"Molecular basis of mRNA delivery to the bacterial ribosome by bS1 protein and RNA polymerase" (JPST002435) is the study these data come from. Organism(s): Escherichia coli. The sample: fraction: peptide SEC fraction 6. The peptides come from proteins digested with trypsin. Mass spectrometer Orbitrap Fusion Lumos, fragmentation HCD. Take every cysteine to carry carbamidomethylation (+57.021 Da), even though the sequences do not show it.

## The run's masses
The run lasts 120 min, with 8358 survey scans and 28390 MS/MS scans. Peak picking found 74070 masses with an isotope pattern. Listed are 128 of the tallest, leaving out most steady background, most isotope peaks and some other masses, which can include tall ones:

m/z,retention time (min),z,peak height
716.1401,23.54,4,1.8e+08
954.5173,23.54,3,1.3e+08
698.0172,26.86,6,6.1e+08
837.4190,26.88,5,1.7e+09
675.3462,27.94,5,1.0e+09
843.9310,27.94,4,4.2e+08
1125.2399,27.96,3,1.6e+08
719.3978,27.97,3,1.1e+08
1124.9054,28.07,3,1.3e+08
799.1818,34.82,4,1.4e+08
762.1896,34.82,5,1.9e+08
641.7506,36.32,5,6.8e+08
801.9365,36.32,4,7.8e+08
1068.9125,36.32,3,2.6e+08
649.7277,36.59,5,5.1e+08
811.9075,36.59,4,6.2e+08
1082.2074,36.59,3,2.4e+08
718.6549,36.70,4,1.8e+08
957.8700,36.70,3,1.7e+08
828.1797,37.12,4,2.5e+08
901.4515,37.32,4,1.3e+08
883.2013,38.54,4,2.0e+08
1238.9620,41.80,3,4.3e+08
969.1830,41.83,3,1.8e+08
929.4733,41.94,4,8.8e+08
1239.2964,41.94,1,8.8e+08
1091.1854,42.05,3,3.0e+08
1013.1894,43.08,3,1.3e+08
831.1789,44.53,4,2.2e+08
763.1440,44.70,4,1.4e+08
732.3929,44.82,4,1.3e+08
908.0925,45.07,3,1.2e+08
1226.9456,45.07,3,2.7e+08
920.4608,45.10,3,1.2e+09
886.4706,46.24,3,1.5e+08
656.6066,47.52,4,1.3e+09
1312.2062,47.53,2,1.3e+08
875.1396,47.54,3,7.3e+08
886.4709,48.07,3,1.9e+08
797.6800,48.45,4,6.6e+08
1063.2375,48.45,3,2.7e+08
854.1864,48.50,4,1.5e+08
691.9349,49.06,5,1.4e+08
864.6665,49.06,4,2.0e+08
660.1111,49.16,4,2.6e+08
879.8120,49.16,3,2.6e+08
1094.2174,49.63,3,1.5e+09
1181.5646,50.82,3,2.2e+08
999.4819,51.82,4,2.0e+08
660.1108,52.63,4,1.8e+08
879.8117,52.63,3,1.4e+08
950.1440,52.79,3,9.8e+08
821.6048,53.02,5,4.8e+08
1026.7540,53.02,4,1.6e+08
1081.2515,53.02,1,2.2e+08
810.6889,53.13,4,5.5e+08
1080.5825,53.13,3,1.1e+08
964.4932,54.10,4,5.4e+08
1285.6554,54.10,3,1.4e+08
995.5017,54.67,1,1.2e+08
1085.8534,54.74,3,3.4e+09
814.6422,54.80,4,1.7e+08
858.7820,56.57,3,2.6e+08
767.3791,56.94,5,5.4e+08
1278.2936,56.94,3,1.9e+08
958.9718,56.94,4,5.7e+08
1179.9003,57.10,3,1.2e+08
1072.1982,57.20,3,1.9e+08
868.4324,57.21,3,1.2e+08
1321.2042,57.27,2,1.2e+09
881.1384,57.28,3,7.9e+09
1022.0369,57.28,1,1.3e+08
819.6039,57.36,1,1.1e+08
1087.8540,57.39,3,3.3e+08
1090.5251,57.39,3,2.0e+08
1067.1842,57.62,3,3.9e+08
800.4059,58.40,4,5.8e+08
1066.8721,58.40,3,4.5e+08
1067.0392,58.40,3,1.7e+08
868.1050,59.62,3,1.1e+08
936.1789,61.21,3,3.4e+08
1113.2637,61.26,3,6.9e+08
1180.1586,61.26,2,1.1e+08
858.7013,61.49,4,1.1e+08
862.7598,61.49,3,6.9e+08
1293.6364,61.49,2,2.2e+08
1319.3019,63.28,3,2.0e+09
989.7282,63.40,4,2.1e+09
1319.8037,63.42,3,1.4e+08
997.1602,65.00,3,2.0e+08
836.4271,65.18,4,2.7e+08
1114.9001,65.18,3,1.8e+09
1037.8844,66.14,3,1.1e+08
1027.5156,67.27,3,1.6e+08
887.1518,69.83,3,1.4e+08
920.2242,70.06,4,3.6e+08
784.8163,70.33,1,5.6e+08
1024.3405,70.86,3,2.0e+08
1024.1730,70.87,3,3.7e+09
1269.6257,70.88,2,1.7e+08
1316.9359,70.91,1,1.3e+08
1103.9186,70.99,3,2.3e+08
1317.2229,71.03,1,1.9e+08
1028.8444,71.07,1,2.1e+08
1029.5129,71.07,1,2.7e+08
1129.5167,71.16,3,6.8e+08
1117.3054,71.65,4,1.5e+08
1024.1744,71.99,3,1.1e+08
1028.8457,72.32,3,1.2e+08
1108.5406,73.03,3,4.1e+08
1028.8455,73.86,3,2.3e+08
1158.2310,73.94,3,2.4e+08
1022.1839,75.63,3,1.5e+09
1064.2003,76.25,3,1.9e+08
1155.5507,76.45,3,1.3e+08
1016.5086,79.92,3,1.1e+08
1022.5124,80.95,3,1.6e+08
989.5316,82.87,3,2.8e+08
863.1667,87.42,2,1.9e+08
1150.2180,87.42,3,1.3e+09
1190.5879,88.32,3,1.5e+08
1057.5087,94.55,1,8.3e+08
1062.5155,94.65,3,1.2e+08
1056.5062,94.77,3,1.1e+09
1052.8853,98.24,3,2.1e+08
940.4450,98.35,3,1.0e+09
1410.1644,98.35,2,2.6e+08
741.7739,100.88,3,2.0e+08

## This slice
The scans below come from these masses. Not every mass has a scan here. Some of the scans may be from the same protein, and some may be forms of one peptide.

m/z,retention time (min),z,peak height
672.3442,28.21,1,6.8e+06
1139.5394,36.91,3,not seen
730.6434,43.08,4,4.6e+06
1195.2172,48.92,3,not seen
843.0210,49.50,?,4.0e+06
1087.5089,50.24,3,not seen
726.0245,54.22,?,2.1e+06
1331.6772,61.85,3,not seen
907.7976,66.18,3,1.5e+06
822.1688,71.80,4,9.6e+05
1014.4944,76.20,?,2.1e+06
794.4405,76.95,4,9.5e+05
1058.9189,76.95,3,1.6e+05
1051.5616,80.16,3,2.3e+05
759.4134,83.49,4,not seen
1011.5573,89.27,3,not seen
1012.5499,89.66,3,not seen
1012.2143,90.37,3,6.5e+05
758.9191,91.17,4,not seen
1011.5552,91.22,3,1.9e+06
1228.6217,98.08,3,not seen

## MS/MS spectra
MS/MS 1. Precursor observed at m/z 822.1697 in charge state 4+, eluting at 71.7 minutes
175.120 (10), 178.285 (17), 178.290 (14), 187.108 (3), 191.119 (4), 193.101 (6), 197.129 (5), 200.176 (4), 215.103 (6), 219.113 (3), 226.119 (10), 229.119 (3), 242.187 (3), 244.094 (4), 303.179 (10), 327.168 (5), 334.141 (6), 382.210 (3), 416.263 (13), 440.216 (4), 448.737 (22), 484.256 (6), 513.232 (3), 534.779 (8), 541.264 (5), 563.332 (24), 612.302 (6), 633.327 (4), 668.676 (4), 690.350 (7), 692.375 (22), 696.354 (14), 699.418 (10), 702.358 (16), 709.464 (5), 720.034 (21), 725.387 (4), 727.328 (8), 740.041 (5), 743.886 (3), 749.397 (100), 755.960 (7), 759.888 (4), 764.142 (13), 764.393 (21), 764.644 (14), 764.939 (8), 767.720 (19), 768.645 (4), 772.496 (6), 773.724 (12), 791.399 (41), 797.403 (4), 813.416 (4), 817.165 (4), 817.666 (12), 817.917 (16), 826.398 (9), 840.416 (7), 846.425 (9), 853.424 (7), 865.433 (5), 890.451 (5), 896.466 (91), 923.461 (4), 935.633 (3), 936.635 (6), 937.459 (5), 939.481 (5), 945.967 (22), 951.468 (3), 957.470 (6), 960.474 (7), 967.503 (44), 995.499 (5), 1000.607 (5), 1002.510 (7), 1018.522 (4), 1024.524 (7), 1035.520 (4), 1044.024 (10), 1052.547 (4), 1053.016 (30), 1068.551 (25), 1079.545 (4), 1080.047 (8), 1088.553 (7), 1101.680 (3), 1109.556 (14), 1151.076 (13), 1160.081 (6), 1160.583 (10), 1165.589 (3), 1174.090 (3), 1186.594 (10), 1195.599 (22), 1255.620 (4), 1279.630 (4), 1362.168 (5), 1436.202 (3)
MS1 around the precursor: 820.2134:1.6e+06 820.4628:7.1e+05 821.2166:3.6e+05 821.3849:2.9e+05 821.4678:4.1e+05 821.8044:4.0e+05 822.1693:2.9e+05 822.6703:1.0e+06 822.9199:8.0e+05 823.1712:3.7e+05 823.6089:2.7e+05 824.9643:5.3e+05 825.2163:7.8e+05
Candidate peptides: {"VDPQTGEVIDQGTLDHLTGQLTAFGEFIQR": "near certain, 99%"}
Fragment annotation:
175.120  y1
303.179  y2
416.263  y3
563.332  y4
692.375  y5
749.397  y6
896.466  y7
448.737  y7 2+
967.503  y8
484.256  y8 2+
1068.551  y9
534.779  y9 2+
1052.547  y19 2+
1174.090  y21 2+
1024.524  y28 3+
768.645  y28 4+
797.403  y29 4+
215.103  b2
440.216  b4
541.264  b5
727.328  b7
826.398  b8
939.481  b9
960.474  b18 2+
1053.016  b20 2+
1109.556  b21 2+
1160.081  b22 2+
1195.599  b23 2+
1362.168  b26 2+
725.387  y13-H2O 2+
1165.589  y21-NH3 2+
951.468  b18-H2O 2+
1151.076  b22-H2O 2+
1186.594  b23-H2O 2+
187.108  a2
817.666  prec-H2O 4+
817.917  prec-NH3 4+
191.119  internal AF-CO
219.113  internal AF
226.119  internal PQ
229.119  internal EV
244.094  internal DQ
327.168  internal PQT
334.141  internal FGE
513.232  internal PQTGE
612.302  internal PQTGEV
1160.583  b22 2+ iso1

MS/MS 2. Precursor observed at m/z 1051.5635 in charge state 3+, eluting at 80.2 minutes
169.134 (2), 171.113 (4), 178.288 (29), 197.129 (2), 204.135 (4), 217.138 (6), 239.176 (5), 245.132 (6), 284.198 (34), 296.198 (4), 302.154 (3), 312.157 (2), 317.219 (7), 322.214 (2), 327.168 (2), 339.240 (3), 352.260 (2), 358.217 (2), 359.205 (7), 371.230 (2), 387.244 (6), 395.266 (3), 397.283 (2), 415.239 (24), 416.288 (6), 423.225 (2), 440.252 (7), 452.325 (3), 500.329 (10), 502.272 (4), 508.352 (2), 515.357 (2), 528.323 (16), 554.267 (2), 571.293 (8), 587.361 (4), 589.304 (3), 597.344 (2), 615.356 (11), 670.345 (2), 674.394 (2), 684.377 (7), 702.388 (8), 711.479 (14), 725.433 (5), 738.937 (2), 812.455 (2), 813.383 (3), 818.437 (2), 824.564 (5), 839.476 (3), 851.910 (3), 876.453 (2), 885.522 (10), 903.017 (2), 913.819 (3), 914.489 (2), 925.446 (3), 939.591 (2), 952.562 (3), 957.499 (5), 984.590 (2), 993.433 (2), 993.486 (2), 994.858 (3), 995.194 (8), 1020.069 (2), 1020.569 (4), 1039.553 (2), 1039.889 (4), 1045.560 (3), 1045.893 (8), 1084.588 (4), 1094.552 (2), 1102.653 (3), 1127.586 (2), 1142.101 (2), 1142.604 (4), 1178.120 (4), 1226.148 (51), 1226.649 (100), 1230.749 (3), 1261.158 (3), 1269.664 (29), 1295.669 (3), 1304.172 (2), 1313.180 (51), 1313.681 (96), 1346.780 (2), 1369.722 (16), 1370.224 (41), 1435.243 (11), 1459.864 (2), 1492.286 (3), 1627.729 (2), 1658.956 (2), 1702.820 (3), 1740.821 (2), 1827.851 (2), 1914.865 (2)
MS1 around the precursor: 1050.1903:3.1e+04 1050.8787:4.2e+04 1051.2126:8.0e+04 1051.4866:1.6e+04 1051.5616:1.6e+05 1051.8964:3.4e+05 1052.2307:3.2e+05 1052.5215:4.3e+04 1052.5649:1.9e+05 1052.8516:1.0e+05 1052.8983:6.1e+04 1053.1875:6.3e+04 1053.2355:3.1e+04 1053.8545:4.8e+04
Candidate peptides: {"GIIMLSSPADESFFAQLDKYDIPVVVIGK": "near certain, 99%"}
Fragment annotation:
204.135  y2
317.219  y3
416.288  y4
515.357  y5
711.479  y7
824.564  y8
939.591  y9
1102.653  y10
1230.749  y11
903.017  y16 2+
1020.069  y18 2+
1084.588  y19 2+
1142.101  y20 2+
1226.148  y22 2+
1269.664  y23 2+
1313.180  y24 2+
1369.722  y25 2+
1435.243  y26 2+
994.858  y27 3+
171.113  b2
284.198  b3
415.239  b4
528.323  b5
615.356  b6
702.388  b7
1261.158  y23-NH3 2+
1304.172  y24-H2O 2+
597.344  b6-H2O
684.377  b7-H2O
387.244  a4
500.329  a5
587.361  a6
674.394  a7
1045.560  prec-H2O 3+
1045.893  prec-NH3 3+
169.134  internal PV-CO
197.129  internal PV
217.138  internal IM-CO
245.132  internal IM
296.198  internal PVV
358.217  internal IIM
395.266  internal PVVV
508.352  internal PVVVI
995.194  y27 3+ iso1
1020.569  y18 2+ iso1
1142.604  y20 2+ iso1
1226.649  y22 2+ iso1
1313.681  y24 2+ iso1
1370.224  y25 2+ iso1

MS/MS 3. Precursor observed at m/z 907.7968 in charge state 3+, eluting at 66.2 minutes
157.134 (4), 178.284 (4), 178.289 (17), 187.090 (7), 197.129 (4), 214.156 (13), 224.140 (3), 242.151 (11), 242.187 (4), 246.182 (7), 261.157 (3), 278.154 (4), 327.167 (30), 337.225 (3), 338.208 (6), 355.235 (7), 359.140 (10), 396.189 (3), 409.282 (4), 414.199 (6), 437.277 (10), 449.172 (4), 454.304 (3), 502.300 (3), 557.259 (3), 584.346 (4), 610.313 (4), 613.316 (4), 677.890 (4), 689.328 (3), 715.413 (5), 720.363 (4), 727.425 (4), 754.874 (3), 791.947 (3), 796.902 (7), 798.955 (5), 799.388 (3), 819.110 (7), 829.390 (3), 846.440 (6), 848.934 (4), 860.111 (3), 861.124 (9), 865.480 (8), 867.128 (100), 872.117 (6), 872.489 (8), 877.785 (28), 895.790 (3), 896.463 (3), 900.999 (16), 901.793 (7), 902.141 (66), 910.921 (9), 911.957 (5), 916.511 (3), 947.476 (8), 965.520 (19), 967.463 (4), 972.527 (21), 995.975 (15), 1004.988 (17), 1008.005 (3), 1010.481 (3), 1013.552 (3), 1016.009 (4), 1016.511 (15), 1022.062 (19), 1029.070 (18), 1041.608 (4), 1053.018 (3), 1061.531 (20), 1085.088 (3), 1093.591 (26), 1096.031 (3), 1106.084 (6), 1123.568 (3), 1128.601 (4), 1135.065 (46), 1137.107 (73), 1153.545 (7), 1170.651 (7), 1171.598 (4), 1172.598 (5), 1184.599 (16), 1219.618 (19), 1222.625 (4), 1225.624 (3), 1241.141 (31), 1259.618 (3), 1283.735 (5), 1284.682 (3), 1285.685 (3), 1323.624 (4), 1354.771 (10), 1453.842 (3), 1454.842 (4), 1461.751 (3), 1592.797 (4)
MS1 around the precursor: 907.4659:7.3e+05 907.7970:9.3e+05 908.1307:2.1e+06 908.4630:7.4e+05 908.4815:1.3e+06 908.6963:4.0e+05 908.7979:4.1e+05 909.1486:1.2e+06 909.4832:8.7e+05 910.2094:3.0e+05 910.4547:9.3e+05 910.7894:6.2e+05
Candidate peptides: {"[-17.0265]-QILVFLDAM[+15.9949]VMNKPEFMGGVIQNK": "very likely, 90%"}
Fragment annotation:
261.157  y2
502.300  y4
715.413  y7
1219.618  y11
610.313  y11 2+
1461.751  y13
1592.797  y14
796.902  y14 2+
338.208  b3
437.277  b4
584.346  b5
865.480  b8-H2O
197.129  a2
409.282  a4
901.793  prec-H2O 3+

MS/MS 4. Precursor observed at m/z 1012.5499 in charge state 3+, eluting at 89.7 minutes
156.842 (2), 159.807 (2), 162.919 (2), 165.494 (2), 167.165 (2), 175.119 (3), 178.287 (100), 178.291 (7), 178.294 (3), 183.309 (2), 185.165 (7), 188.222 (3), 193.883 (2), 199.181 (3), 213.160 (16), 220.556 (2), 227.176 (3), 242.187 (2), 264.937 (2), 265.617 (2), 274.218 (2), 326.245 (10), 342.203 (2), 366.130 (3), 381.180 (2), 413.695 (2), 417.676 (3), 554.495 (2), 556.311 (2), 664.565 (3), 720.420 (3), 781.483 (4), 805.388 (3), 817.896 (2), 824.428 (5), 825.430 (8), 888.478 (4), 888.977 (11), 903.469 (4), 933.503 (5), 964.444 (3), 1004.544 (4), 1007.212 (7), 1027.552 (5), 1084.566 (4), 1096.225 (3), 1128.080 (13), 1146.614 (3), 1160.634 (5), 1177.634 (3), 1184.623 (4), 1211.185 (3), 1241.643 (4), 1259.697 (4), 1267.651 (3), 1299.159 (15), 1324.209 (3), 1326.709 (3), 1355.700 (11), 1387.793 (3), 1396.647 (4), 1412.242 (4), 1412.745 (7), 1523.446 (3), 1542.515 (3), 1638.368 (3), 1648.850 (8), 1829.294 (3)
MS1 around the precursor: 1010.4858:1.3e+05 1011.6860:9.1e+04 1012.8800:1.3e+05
Candidate peptides: {"VLLLDNLSDYIKPGMSVEAIQ[+0.9840]GIIASM[+15.9949]K": "likely, 70%", "VLLLDNLSDYIKPGM[+15.9949]SVEAIQ[+0.9840]GIIASMK": "long shot, 5%"}
Fragment annotation (best match):
381.180  y3
1177.634  y11
1648.850  y16
888.977  y17 2+
1084.566  y20 2+
1128.080  y21 2+
1184.623  y22 2+
1241.643  y23 2+
1299.159  y24 2+
1355.700  y25 2+
1412.242  y26 2+
213.160  b2
326.245  b3
781.483  b7
1146.614  b10
1259.697  b11
1387.793  b12
185.165  a2
342.203  internal LLD
366.130  internal SDY
1412.745  y26 2+ iso1

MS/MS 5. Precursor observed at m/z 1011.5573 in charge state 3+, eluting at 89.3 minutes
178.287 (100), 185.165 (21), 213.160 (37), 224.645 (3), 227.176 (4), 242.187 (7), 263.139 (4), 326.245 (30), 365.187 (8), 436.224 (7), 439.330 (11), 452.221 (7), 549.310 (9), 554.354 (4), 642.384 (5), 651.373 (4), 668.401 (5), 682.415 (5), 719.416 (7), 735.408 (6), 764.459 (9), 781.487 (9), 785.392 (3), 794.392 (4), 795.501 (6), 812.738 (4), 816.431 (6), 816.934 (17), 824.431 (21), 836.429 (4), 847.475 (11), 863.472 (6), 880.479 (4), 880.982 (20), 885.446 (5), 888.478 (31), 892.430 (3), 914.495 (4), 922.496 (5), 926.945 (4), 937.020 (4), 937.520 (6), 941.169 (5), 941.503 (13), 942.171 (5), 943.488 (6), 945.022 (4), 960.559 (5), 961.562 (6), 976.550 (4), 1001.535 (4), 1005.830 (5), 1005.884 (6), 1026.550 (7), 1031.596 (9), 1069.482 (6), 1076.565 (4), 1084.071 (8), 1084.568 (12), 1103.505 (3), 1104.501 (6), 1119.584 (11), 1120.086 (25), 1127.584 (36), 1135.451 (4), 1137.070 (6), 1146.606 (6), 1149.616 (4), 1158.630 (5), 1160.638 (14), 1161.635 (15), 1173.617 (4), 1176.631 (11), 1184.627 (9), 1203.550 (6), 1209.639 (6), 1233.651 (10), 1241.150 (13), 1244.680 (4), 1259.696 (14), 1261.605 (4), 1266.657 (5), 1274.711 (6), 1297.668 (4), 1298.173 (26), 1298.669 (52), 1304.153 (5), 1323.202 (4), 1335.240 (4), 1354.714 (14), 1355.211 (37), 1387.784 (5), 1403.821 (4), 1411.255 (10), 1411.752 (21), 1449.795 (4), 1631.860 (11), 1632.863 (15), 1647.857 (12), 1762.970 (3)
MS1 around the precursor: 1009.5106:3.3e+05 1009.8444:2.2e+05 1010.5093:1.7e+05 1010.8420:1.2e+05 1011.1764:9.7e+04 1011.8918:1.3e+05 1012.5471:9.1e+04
Candidate peptides: unknown

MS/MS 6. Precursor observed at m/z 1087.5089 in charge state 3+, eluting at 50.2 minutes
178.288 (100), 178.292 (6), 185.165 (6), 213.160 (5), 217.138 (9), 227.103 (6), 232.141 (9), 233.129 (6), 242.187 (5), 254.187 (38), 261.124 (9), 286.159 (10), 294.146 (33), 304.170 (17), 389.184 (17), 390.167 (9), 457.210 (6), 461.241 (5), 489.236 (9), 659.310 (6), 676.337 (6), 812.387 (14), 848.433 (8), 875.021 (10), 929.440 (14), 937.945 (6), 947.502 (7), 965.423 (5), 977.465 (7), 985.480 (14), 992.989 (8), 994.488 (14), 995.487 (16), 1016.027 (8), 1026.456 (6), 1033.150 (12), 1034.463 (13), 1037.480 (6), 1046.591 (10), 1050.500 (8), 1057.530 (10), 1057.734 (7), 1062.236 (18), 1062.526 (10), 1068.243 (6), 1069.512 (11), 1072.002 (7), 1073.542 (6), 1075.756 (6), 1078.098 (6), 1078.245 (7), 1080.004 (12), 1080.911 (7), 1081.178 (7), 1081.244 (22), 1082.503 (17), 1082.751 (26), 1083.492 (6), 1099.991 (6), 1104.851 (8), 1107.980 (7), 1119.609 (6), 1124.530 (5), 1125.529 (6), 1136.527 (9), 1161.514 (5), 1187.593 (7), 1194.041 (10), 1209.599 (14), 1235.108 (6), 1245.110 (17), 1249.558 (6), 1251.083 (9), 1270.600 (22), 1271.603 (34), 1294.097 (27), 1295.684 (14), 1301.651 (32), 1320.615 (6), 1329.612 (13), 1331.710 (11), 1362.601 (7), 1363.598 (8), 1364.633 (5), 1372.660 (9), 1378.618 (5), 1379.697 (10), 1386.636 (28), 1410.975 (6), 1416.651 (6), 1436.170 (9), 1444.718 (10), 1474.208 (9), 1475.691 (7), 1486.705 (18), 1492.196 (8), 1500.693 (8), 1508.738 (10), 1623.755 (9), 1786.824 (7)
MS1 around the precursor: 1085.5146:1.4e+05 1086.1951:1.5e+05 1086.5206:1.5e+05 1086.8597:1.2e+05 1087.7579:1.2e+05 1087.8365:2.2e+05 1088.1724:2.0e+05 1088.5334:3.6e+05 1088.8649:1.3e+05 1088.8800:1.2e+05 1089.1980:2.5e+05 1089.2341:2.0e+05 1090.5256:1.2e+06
Candidate peptides: {"YPEVNASIDGDDVVYHNYFDVSMAVSTPR": "near certain, 99%"}
Fragment annotation:
848.433  y8
947.502  y9
1062.526  y10
1209.599  y11
1372.660  y12
1486.705  y13
1623.755  y14
812.387  y14 2+
1786.824  y15
992.989  y17 2+
1050.500  y18 2+
1136.527  y20 2+
1194.041  y21 2+
1294.097  y23 2+
1329.612  y24 2+
1386.636  y25 2+
1436.170  y26 2+
1500.693  y27 2+
1033.150  y28 3+
261.124  b2
390.167  b3
489.236  b4
1161.514  b11
1026.456  b18 2+
1099.991  b19 2+
1320.615  y24-H2O 2+
233.129  a2
461.241  a4
389.184  internal VSMA

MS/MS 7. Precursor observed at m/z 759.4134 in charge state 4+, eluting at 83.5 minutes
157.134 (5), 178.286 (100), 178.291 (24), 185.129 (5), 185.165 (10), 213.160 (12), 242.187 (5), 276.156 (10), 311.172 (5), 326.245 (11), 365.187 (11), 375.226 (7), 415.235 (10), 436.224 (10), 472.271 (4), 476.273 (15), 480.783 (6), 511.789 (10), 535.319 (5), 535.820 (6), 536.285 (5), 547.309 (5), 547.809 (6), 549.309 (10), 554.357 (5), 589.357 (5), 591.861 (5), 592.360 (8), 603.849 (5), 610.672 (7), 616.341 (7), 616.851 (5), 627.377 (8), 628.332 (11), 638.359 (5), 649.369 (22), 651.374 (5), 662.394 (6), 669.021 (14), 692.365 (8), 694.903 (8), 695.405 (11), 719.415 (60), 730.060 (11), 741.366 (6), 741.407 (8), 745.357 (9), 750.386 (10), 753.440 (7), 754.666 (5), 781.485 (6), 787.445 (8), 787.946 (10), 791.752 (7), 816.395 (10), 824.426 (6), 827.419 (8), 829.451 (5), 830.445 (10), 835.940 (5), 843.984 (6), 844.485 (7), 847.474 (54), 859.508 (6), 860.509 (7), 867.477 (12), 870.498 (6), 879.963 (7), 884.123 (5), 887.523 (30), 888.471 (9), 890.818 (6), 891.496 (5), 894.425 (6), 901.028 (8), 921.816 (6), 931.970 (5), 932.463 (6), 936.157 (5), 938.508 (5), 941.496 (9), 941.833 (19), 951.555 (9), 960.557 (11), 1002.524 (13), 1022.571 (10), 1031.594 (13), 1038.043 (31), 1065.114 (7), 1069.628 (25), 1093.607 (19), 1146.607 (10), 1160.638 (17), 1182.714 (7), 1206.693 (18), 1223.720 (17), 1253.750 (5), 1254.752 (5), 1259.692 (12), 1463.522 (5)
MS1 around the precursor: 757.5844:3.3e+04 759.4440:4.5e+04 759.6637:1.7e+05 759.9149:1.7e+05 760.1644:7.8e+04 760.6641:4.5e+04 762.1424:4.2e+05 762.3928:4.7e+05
Candidate peptides: {"VLLLDNLSDYIKPGM[+15.9949]SVEAIQGIIASMK": "near certain, 98%"}
Fragment annotation:
365.187  y3
436.224  y4
549.309  y5
662.394  y6
719.415  y7
847.474  y8
960.557  y9
480.783  y9 2+
1031.594  y10
1160.638  y11
824.426  y16 2+
941.496  y26 3+
213.160  b2
326.245  b3
554.357  b5
781.485  b7
1146.607  b10
1259.692  b11
888.471  b16 2+
1002.524  b18 2+
1038.043  b19 2+
830.445  y8-NH3
415.235  y8-H2O 2+
472.271  y9-NH3 2+
651.374  b6-NH3
835.940  b15-H2O 2+
879.963  b16-NH3 2+
185.165  a2
941.833  y26 3+ iso1

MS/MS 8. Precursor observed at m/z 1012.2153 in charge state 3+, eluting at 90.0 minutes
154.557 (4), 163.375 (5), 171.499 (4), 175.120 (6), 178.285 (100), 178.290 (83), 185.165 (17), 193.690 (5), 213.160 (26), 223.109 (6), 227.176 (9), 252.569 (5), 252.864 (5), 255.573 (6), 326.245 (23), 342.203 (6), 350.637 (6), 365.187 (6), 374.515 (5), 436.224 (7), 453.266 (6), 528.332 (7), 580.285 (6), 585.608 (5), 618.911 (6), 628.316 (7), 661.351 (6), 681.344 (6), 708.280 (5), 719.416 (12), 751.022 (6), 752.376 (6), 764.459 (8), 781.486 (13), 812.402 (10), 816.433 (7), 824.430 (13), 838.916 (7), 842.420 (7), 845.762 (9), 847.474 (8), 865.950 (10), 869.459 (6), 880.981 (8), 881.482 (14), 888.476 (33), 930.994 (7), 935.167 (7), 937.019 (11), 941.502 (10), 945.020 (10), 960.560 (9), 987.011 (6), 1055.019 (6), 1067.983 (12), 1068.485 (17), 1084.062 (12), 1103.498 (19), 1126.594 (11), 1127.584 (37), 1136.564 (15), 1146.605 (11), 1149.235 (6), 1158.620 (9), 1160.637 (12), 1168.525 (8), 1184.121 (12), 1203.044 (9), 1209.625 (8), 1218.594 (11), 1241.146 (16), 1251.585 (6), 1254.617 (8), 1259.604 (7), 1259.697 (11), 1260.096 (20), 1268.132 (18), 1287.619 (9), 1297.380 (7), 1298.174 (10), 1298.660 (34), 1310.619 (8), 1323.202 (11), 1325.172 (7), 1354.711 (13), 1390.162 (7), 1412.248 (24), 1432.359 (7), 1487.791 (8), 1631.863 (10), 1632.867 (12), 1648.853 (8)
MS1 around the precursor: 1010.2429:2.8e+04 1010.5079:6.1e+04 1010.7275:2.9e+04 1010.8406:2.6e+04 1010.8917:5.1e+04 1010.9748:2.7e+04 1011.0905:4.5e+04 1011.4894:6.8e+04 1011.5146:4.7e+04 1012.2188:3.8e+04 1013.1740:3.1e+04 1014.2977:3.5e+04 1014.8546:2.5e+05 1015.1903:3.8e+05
The same neutral mass as scan 7, in a different charge state, but 6 min later. Recurring here: that scan's y3, y4, y7, y8, y9, y11, y16 2+ and y26 3+.
Candidate peptides: {"VLLLDNLSDYIKPGM[+15.9949]SVEAIQGIIASMK": "near certain, 98%"}
Fragment annotation:
365.187  y3
436.224  y4
719.416  y7
847.474  y8
960.560  y9
1160.637  y11
824.430  y16 2+
945.020  y18 2+
1084.062  y20 2+
1127.584  y21 2+
1184.121  y22 2+
1241.146  y23 2+
1298.660  y24 2+
941.502  y26 3+
213.160  b2
326.245  b3
781.486  b7
1146.605  b10
1259.697  b11
888.476  b16 2+
1158.620  b21 2+
764.459  b7-NH3
185.165  a2
342.203  internal LLD

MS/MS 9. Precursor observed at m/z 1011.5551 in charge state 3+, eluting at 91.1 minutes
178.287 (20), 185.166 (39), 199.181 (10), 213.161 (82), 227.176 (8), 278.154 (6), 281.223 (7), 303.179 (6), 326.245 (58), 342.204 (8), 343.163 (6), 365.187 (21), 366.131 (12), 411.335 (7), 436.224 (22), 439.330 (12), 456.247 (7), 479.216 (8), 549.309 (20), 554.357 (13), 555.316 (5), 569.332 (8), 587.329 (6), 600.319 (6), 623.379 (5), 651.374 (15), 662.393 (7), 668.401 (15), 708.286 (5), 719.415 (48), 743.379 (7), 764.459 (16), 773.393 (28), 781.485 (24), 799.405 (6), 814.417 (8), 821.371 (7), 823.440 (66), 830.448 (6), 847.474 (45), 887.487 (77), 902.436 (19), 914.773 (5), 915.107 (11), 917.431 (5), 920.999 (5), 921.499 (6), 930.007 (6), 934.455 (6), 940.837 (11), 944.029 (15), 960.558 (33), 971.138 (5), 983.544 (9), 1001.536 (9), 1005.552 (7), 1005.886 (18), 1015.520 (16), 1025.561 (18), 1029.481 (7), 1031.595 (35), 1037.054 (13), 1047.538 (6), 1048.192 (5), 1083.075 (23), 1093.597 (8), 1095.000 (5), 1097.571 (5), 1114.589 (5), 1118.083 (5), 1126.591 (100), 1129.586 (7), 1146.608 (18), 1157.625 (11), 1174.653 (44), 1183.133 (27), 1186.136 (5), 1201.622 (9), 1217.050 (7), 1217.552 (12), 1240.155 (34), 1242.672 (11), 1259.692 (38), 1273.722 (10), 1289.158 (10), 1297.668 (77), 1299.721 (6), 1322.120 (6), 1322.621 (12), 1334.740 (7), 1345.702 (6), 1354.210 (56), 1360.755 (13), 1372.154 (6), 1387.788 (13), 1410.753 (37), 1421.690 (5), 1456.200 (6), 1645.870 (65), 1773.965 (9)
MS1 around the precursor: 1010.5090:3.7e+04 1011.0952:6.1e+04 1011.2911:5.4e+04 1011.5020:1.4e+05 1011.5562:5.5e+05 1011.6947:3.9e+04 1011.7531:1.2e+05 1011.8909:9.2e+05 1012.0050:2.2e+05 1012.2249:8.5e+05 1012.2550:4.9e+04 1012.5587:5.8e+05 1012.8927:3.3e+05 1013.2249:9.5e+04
Compared with scan 8, this peptide measures about 1.98 Da lighter. Shared peaks include that scan's b7, b10, b11, y3, y4, y7, y8 and y9. Moved by the same mass, divided by the ion's charge: scan 8's b21 2+ to 1157.625, y16 2+ to 823.440, y18 2+ to 944.029, y20 2+ to 1083.075, y21 2+ to 1126.591.
Candidate peptides: {"VLLLDNLSDYIKPGMSVE[+14.0157]AIQGIIASMK": "very likely, 90%"}
Fragment annotation:
278.154  y2
365.187  y3
436.224  y4
549.309  y5
662.393  y6
719.415  y7
847.474  y8
960.558  y9
1031.595  y10
1174.653  y11
1273.722  y12
1360.755  y13
1645.870  y16
823.440  y16 2+
1773.965  y17
887.487  y17 2+
944.029  y18 2+
1025.561  y19 2+
1083.075  y20 2+
1126.591  y21 2+
1183.133  y22 2+
1240.155  y23 2+
1297.668  y24 2+
1354.210  y25 2+
1410.753  y26 2+
940.837  y26 3+
213.161  b2
326.245  b3
439.330  b4
554.357  b5
668.401  b6
781.485  b7
983.544  b9
1146.608  b10
1259.692  b11
1387.788  b12
930.007  b17 2+
1001.536  b18 2+
1037.054  b19 2+
1093.597  b20 2+
1157.625  b21 2+
1186.136  b22 2+
1242.672  b23 2+
1334.740  b25 2+
830.448  y8-NH3
1118.083  y21-NH3 2+
1289.158  y24-NH3 2+
1345.702  y25-NH3 2+
651.374  b6-NH3
764.459  b7-NH3
1129.586  b10-NH3
920.999  b17-H2O 2+
921.499  b17-NH3 2+
185.166  a2
411.335  a4
1005.552  prec-H2O 3+
1005.886  prec-NH3 3+
199.181  internal LL-CO
227.176  internal LL
342.204  internal LLD
343.163  internal LDN
366.131  internal SDY
456.247  internal LLDN
479.216  internal LSDY

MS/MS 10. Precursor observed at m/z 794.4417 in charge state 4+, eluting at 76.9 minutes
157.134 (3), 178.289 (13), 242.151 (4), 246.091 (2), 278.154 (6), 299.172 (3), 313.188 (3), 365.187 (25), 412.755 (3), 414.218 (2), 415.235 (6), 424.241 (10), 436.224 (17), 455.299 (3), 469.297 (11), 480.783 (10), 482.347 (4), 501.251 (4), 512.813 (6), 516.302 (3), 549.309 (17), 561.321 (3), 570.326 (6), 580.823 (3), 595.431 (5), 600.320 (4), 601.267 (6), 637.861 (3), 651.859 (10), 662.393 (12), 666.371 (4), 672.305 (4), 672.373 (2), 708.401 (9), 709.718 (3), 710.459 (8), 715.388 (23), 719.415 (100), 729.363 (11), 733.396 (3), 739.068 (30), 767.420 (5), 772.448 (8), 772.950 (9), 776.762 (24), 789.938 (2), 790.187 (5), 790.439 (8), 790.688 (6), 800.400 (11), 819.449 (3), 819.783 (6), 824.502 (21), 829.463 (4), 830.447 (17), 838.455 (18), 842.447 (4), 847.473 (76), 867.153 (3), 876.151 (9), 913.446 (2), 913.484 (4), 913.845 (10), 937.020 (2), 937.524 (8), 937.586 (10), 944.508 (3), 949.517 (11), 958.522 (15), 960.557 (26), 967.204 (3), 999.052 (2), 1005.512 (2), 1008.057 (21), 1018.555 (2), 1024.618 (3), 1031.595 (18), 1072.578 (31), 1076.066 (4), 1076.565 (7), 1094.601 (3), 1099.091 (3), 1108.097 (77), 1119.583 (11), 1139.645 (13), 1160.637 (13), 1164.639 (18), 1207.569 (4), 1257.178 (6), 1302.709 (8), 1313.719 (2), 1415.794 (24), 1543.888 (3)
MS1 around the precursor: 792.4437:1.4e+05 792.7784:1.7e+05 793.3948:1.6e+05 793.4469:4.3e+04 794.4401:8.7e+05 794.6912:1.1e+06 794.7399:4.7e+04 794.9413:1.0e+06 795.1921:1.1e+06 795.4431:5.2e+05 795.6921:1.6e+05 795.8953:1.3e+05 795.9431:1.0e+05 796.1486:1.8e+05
Relative to scan 7, this peptide measures about 140.11 Da heavier. Shared peaks include scan 7's y5, y6, y7, y8, y9, y9 2+, y10 and y11. Moved by the same mass, divided by the ion's charge: scan 7's b16 2+ to 958.522 (b17 2+ here), b18 2+ to 1072.578 (b19 2+ here), b19 2+ to 1108.097 (b20 2+ here).
Candidate peptides: {"RVLLLDNLSDYIKPGMSVEAIQGIIASMK": "near certain, 99%"}
Fragment annotation:
278.154  y2
365.187  y3
436.224  y4
549.309  y5
662.393  y6
719.415  y7
847.473  y8
424.241  y8 2+
960.557  y9
480.783  y9 2+
1031.595  y10
516.302  y10 2+
1160.637  y11
580.823  y11 2+
937.020  y18 2+
1018.555  y19 2+
1076.066  y20 2+
1119.583  y21 2+
482.347  b4
595.431  b5
710.459  b6
824.502  b7
412.755  b7 2+
937.586  b8
469.297  b8 2+
1024.618  b9
512.813  b9 2+
1139.645  b10
570.326  b10 2+
1302.709  b11
651.859  b11 2+
1415.794  b12
708.401  b12 2+
1543.888  b13
772.448  b13 2+
958.522  b17 2+
1008.057  b18 2+
672.373  b18 3+
1072.578  b19 2+
715.388  b19 3+
1108.097  b20 2+
739.068  b20 3+
1164.639  b21 2+
776.762  b21 3+
819.449  b22 3+
1257.178  b23 2+
838.455  b23 3+
1313.719  b24 2+
876.151  b24 3+
913.845  b25 3+
937.524  b26 3+
829.463  y8-H2O
830.447  y8-NH3
415.235  y8-H2O 2+
561.321  b10-H2O 2+
949.517  b17-H2O 2+
999.052  b18-H2O 2+
1099.091  b20-H2O 2+
789.938  prec-H2O 4+
790.187  prec-NH3 4+
242.151  internal IQ
299.172  internal IQG
313.188  internal AIQ
414.218  internal KPGM
601.267  internal PGMSVE
772.950  b13 2+ iso1
790.439  prec-NH3 4+ iso1
790.688  prec-NH3 4+ iso2
819.783  b22 3+ iso1
1076.565  y20 2+ iso1

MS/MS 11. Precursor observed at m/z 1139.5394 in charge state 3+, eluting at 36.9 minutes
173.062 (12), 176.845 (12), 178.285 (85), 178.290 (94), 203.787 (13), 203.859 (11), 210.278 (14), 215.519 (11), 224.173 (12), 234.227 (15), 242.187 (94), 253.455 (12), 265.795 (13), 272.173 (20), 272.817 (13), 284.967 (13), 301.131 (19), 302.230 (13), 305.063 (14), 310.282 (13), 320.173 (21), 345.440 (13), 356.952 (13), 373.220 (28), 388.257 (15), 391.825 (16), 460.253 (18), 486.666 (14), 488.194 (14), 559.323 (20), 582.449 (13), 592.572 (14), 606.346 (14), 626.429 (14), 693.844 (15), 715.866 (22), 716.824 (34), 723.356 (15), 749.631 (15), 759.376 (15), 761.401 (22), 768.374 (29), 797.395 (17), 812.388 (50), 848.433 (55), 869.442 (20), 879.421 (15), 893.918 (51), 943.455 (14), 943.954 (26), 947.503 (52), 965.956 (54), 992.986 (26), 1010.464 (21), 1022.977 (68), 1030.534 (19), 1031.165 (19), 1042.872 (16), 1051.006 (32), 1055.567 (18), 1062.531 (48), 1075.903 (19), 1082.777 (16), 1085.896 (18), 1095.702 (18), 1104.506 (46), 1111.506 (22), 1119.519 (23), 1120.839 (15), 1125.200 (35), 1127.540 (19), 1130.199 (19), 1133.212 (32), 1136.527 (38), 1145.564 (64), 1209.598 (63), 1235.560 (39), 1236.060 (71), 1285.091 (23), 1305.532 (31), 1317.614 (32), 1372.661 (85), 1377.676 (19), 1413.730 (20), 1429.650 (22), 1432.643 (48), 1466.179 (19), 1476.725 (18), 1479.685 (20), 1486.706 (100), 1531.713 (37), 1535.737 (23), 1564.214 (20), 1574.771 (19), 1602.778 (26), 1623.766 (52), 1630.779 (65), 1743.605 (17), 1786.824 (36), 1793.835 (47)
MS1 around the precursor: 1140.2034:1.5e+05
Against scan 6, the neutral mass is about 156.09 Da heavier. Recurring here: that scan's y11, y12, y13, y14, y14 2+, y15, y17 2+ and y20 2+. Shifted by that mass, divided by the ion's charge: scan 6's b11 to 1317.614 (b12 here), b18 2+ to 1104.506 (b19 2+ here).
Candidate peptides: {"RYPEVNASIDGDDVVYHNYFDVSMAVSTPR": "near certain, 99%"}
Fragment annotation:
272.173  y2
373.220  y3
460.253  y4
559.323  y5
761.401  y7
848.433  y8
947.503  y9
1062.531  y10
1209.598  y11
1372.661  y12
1486.706  y13
1623.766  y14
812.388  y14 2+
1786.824  y15
893.918  y15 2+
943.455  y16 2+
992.986  y17 2+
1136.527  y20 2+
320.173  b2
759.376  b6
1030.534  b9
1145.564  b10
1317.614  b12
1432.643  b13
716.824  b13 2+
1531.713  b14
1630.779  b15
1793.835  b16
965.956  b17 2+
1022.977  b18 2+
1104.506  b19 2+
1235.560  b21 2+
1285.091  b22 2+
1429.650  b25 2+
1564.214  b28-H2O 2+
1602.778  a15
301.131  internal YH
943.954  y16 2+ iso1
1236.060  b21 2+ iso1

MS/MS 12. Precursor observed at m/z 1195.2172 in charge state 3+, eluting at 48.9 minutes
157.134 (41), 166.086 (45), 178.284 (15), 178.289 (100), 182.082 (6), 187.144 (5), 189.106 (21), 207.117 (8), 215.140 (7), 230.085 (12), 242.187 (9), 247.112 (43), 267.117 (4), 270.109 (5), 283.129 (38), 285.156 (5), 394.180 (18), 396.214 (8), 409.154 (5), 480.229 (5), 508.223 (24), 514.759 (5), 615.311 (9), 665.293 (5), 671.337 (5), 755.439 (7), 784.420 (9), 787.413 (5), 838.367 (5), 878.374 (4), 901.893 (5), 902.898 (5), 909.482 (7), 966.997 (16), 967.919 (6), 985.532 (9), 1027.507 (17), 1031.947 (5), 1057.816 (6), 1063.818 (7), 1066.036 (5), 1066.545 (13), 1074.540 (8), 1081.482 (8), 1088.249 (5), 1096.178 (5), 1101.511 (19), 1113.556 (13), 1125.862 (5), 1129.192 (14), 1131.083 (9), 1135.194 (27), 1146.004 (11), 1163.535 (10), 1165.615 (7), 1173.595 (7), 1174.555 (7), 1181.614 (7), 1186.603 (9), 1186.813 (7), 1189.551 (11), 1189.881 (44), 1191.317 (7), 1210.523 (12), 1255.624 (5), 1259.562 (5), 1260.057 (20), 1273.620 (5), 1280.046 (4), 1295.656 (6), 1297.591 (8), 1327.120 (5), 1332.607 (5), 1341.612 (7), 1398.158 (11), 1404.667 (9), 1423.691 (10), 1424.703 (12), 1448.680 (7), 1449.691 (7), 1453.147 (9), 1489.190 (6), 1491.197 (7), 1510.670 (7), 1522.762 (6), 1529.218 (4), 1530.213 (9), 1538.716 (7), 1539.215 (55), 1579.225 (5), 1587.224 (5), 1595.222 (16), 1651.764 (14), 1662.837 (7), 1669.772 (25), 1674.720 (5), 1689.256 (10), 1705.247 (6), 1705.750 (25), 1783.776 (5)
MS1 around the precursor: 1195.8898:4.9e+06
Candidate peptides: none found

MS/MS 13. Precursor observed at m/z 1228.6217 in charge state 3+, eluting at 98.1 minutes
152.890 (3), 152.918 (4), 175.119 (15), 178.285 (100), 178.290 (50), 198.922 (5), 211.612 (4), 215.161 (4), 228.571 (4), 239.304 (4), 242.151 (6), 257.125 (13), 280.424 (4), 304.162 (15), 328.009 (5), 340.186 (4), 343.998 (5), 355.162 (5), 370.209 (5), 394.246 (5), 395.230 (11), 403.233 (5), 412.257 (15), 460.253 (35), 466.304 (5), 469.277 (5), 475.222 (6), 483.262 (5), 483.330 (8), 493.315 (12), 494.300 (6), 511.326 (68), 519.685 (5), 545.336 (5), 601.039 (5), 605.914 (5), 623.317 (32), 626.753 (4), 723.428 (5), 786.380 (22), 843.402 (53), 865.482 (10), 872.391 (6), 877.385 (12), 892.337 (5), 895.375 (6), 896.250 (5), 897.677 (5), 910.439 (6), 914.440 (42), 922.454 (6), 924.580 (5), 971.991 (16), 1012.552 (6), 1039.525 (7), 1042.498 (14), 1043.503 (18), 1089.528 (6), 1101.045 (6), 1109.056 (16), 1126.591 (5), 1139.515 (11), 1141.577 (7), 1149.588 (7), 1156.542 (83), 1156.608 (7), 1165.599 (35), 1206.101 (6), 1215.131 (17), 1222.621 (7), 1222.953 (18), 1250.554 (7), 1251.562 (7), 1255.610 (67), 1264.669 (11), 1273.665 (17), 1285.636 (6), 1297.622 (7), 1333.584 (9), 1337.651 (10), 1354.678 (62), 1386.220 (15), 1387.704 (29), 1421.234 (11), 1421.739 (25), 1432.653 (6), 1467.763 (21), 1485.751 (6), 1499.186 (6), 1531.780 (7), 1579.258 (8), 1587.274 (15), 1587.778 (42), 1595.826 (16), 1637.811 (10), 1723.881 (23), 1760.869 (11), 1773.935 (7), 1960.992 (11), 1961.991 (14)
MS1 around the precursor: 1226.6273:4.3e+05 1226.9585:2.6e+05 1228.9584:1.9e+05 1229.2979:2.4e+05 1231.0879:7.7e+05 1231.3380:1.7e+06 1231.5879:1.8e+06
Candidate peptides: {"QLGLVPQEFNFNPFETVQQIVVNQAGYYGVER": "near certain, 99%"}
Fragment annotation:
175.119  y1
304.162  y2
403.233  y3
460.253  y4
623.317  y5
786.380  y6
843.402  y7
914.440  y8
1042.498  y9
1156.542  y10
1255.610  y11
1354.678  y12
1467.763  y13
1595.826  y14
1723.881  y15
1206.101  y21 2+
1587.274  y27 2+
242.151  b2
412.257  b4
511.326  b5
865.482  b8
1012.552  b9
1126.591  b10
1273.665  b11
1387.704  b12
1760.869  b15
1960.992  b17
1139.515  y10-NH3
1337.651  y12-NH3
394.246  b4-H2O
395.230  b4-NH3
493.315  b5-H2O
494.300  b5-NH3
483.330  a5
1222.621  prec-H2O 3+
1222.953  prec-NH3 3+
257.125  internal QQ
355.162  internal PQE
370.209  internal QQI
469.277  internal VQQI
475.222  internal PFET
1043.503  y9 iso1
1587.778  y27 2+ iso1
1961.991  b17 iso1

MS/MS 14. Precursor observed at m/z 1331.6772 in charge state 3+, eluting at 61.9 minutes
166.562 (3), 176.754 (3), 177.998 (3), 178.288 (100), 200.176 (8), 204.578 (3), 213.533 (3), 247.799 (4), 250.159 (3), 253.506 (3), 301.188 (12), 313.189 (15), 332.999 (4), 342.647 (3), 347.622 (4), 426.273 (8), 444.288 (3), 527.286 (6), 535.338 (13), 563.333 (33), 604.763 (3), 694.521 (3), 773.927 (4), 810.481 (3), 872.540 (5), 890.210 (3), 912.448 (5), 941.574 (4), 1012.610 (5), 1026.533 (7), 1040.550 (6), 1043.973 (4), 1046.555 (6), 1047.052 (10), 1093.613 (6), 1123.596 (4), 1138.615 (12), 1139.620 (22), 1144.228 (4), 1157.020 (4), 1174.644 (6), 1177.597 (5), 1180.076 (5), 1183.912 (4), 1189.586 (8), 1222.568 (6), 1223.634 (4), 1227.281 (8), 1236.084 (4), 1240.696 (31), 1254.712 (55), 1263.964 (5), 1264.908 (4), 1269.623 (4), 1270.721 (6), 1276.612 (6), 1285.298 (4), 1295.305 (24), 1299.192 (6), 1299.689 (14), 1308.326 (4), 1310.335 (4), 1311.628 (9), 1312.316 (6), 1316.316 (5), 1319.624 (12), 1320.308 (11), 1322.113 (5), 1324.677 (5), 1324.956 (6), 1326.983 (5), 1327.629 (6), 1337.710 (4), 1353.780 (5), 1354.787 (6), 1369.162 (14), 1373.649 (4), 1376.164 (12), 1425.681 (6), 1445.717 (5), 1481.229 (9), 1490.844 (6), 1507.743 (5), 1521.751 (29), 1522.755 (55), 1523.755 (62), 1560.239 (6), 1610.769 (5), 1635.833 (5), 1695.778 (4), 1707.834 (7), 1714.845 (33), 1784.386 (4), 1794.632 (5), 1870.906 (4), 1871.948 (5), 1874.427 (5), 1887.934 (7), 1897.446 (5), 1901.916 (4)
Candidate peptides: {"AIQLHPLVCAAYNADFDGDQMAVHVLLTLEAQLEAR": "toss-up, 40%"}
Fragment annotation:
1445.717  y26 2+
1481.229  y27 2+
1610.769  y29 2+
1784.386  y32 2+
313.189  b3
426.273  b4
563.333  b5
872.540  b8
1174.644  b11
1337.710  b12
1319.624  b24 2+
1369.162  b25 2+
1425.681  b26 2+
1874.427  b34 2+
1157.020  b21-H2O 2+
1523.755  b28-H2O 2+
535.338  a5

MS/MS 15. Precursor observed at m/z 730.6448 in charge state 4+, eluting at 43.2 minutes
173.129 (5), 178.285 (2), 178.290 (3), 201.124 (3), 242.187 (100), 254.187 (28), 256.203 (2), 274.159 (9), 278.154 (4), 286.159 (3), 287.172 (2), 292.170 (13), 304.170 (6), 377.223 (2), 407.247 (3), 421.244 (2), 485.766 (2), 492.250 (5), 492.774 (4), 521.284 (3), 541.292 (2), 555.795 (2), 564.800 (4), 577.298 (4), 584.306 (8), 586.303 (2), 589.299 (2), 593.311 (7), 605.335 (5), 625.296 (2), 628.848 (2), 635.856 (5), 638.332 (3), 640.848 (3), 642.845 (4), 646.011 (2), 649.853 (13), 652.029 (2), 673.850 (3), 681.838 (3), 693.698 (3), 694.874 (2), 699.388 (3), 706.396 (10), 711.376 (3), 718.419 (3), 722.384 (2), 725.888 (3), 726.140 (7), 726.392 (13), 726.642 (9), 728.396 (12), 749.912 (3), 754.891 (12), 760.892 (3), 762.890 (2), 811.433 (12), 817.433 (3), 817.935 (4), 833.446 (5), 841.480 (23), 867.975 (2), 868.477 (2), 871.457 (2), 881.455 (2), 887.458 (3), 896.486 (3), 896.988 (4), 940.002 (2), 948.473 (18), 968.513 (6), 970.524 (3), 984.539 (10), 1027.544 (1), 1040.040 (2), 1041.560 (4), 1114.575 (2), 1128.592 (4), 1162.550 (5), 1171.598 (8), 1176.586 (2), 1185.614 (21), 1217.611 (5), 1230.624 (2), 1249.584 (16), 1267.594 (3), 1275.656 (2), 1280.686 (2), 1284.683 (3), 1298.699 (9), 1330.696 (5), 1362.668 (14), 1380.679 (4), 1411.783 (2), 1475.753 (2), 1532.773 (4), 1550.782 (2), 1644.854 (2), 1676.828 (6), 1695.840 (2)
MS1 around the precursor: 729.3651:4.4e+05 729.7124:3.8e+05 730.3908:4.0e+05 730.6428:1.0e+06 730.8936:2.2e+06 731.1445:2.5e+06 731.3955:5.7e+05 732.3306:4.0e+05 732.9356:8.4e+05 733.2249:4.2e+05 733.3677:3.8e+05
Candidate peptides: no reliable match

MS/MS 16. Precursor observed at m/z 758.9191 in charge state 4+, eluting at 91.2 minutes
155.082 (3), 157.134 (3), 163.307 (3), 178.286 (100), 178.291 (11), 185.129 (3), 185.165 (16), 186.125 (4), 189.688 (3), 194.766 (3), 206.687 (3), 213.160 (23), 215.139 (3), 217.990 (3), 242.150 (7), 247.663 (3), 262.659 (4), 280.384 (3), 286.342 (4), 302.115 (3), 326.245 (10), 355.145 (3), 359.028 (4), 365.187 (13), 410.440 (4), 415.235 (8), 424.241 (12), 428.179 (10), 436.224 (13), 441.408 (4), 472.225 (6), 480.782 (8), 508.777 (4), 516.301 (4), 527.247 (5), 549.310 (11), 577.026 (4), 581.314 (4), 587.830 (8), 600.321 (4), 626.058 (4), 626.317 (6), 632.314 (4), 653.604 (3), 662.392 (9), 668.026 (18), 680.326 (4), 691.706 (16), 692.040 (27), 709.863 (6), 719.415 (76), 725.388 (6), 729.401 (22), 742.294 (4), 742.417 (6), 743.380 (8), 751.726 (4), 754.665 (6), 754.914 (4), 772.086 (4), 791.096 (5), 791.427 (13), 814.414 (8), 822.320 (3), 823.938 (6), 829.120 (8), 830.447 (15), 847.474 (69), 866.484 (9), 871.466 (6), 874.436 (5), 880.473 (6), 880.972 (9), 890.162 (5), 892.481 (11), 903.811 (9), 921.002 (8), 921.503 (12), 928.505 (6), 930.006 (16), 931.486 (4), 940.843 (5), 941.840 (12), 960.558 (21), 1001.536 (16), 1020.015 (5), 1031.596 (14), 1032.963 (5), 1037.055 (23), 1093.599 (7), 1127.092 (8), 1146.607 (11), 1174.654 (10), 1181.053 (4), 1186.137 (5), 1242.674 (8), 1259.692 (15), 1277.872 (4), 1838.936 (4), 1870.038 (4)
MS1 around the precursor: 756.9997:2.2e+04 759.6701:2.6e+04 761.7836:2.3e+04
The same neutral mass as scan 9, at another charge and at about the same time. Recurring here: that scan's y5, y6, y7, y8, y9, y10, y11 and y26 3+.
Candidate peptides: {"VLLLDNLSDYIKPGMSVE[+14.0157]AIQGIIASMK": "very likely, 90%"}
Fragment annotation:
365.187  y3
436.224  y4
549.310  y5
662.392  y6
719.415  y7
847.474  y8
424.241  y8 2+
960.558  y9
480.782  y9 2+
1031.596  y10
516.301  y10 2+
1174.654  y11
587.830  y11 2+
940.843  y26 3+
213.160  b2
326.245  b3
1146.607  b10
1259.692  b11
880.473  b16 2+
930.006  b17 2+
1001.536  b18 2+
1037.055  b19 2+
1093.599  b20 2+
1186.137  b22 2+
1242.674  b23 2+
830.447  y8-NH3
415.235  y8-H2O 2+
1870.038  y18-NH3
871.466  b16-H2O 2+
921.002  b17-H2O 2+
185.165  a2
754.665  prec-NH3 4+
155.082  internal PG
157.134  internal AI-CO
185.129  internal AI
242.150  internal IQ
472.225  internal PGMSV
754.914  prec-NH3 4+ iso1
880.972  b16 2+ iso1
921.503  b17-H2O 2+ iso1

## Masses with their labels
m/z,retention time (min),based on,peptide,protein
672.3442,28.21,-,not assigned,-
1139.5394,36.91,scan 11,RYPEVNASIDGDDVVYHNYFDVSMAVSTPR,sucB
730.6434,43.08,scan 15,not assigned,-
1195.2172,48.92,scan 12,not assigned,-
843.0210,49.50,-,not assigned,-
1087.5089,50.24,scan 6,YPEVNASIDGDDVVYHNYFDVSMAVSTPR,sucB
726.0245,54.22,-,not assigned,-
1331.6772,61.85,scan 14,AIQLHPLVCAAYNADFDGDQMAVHVLLTLEAQLEAR (only a guess),-
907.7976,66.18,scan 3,[-17.0265]-QILVFLDAM[+15.9949]VMNKPEFMGGVIQNK,chrR
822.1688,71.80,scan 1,VDPQTGEVIDQGTLDHLTGQLTAFGEFIQR,chrR
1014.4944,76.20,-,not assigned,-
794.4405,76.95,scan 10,RVLLLDNLSDYIKPGMSVEAIQGIIASMK,tmaR
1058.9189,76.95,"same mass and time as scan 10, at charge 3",RVLLLDNLSDYIKPGMSVEAIQGIIASMK,tmaR
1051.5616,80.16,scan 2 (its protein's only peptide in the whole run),GIIMLSSPADESFFAQLDKYDIPVVVIGK,ycjW (rests on one peptide)
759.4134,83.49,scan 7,VLLLDNLSDYIKPGM[+15.9949]SVEAIQGIIASMK,tmaR
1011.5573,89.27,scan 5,not assigned,-
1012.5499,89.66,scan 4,VLLLDNLSDYIKPGMSVEAIQ[+0.9840]GIIASM[+15.9949]K (uncertain),"tmaR, if the peptide is right"
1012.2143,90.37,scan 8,VLLLDNLSDYIKPGM[+15.9949]SVEAIQGIIASMK,tmaR
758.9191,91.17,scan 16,VLLLDNLSDYIKPGMSVE[+14.0157]AIQGIIASMK,tmaR
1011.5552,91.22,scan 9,VLLLDNLSDYIKPGMSVE[+14.0157]AIQGIIASMK,tmaR
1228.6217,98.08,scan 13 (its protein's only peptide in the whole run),QLGLVPQEFNFNPFETVQQIVVNQAGYYGVER,yadG (rests on one peptide)

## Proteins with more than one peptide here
- Scans 1 and 3: 2 peptides of Quinone reductase (chrR, P0AGE7). These scans cover residues 132-185 of its 188 residues.
- Scans 6 and 11: 2 peptides of Dihydrolipoyllysine-residue succinyltransferase component of 2-oxoglutarate dehydrogenase complex (sucB, P0AFG7). These scans cover residues 248-277 of its 405 residues.
- Scans 7, 8, 9, 10 and 16: 2 peptides of Pole-localizer protein TmaR (tmaR, P0A8M8). These scans cover residues 41-69 of its 109 residues. Scan 4 may belong here too.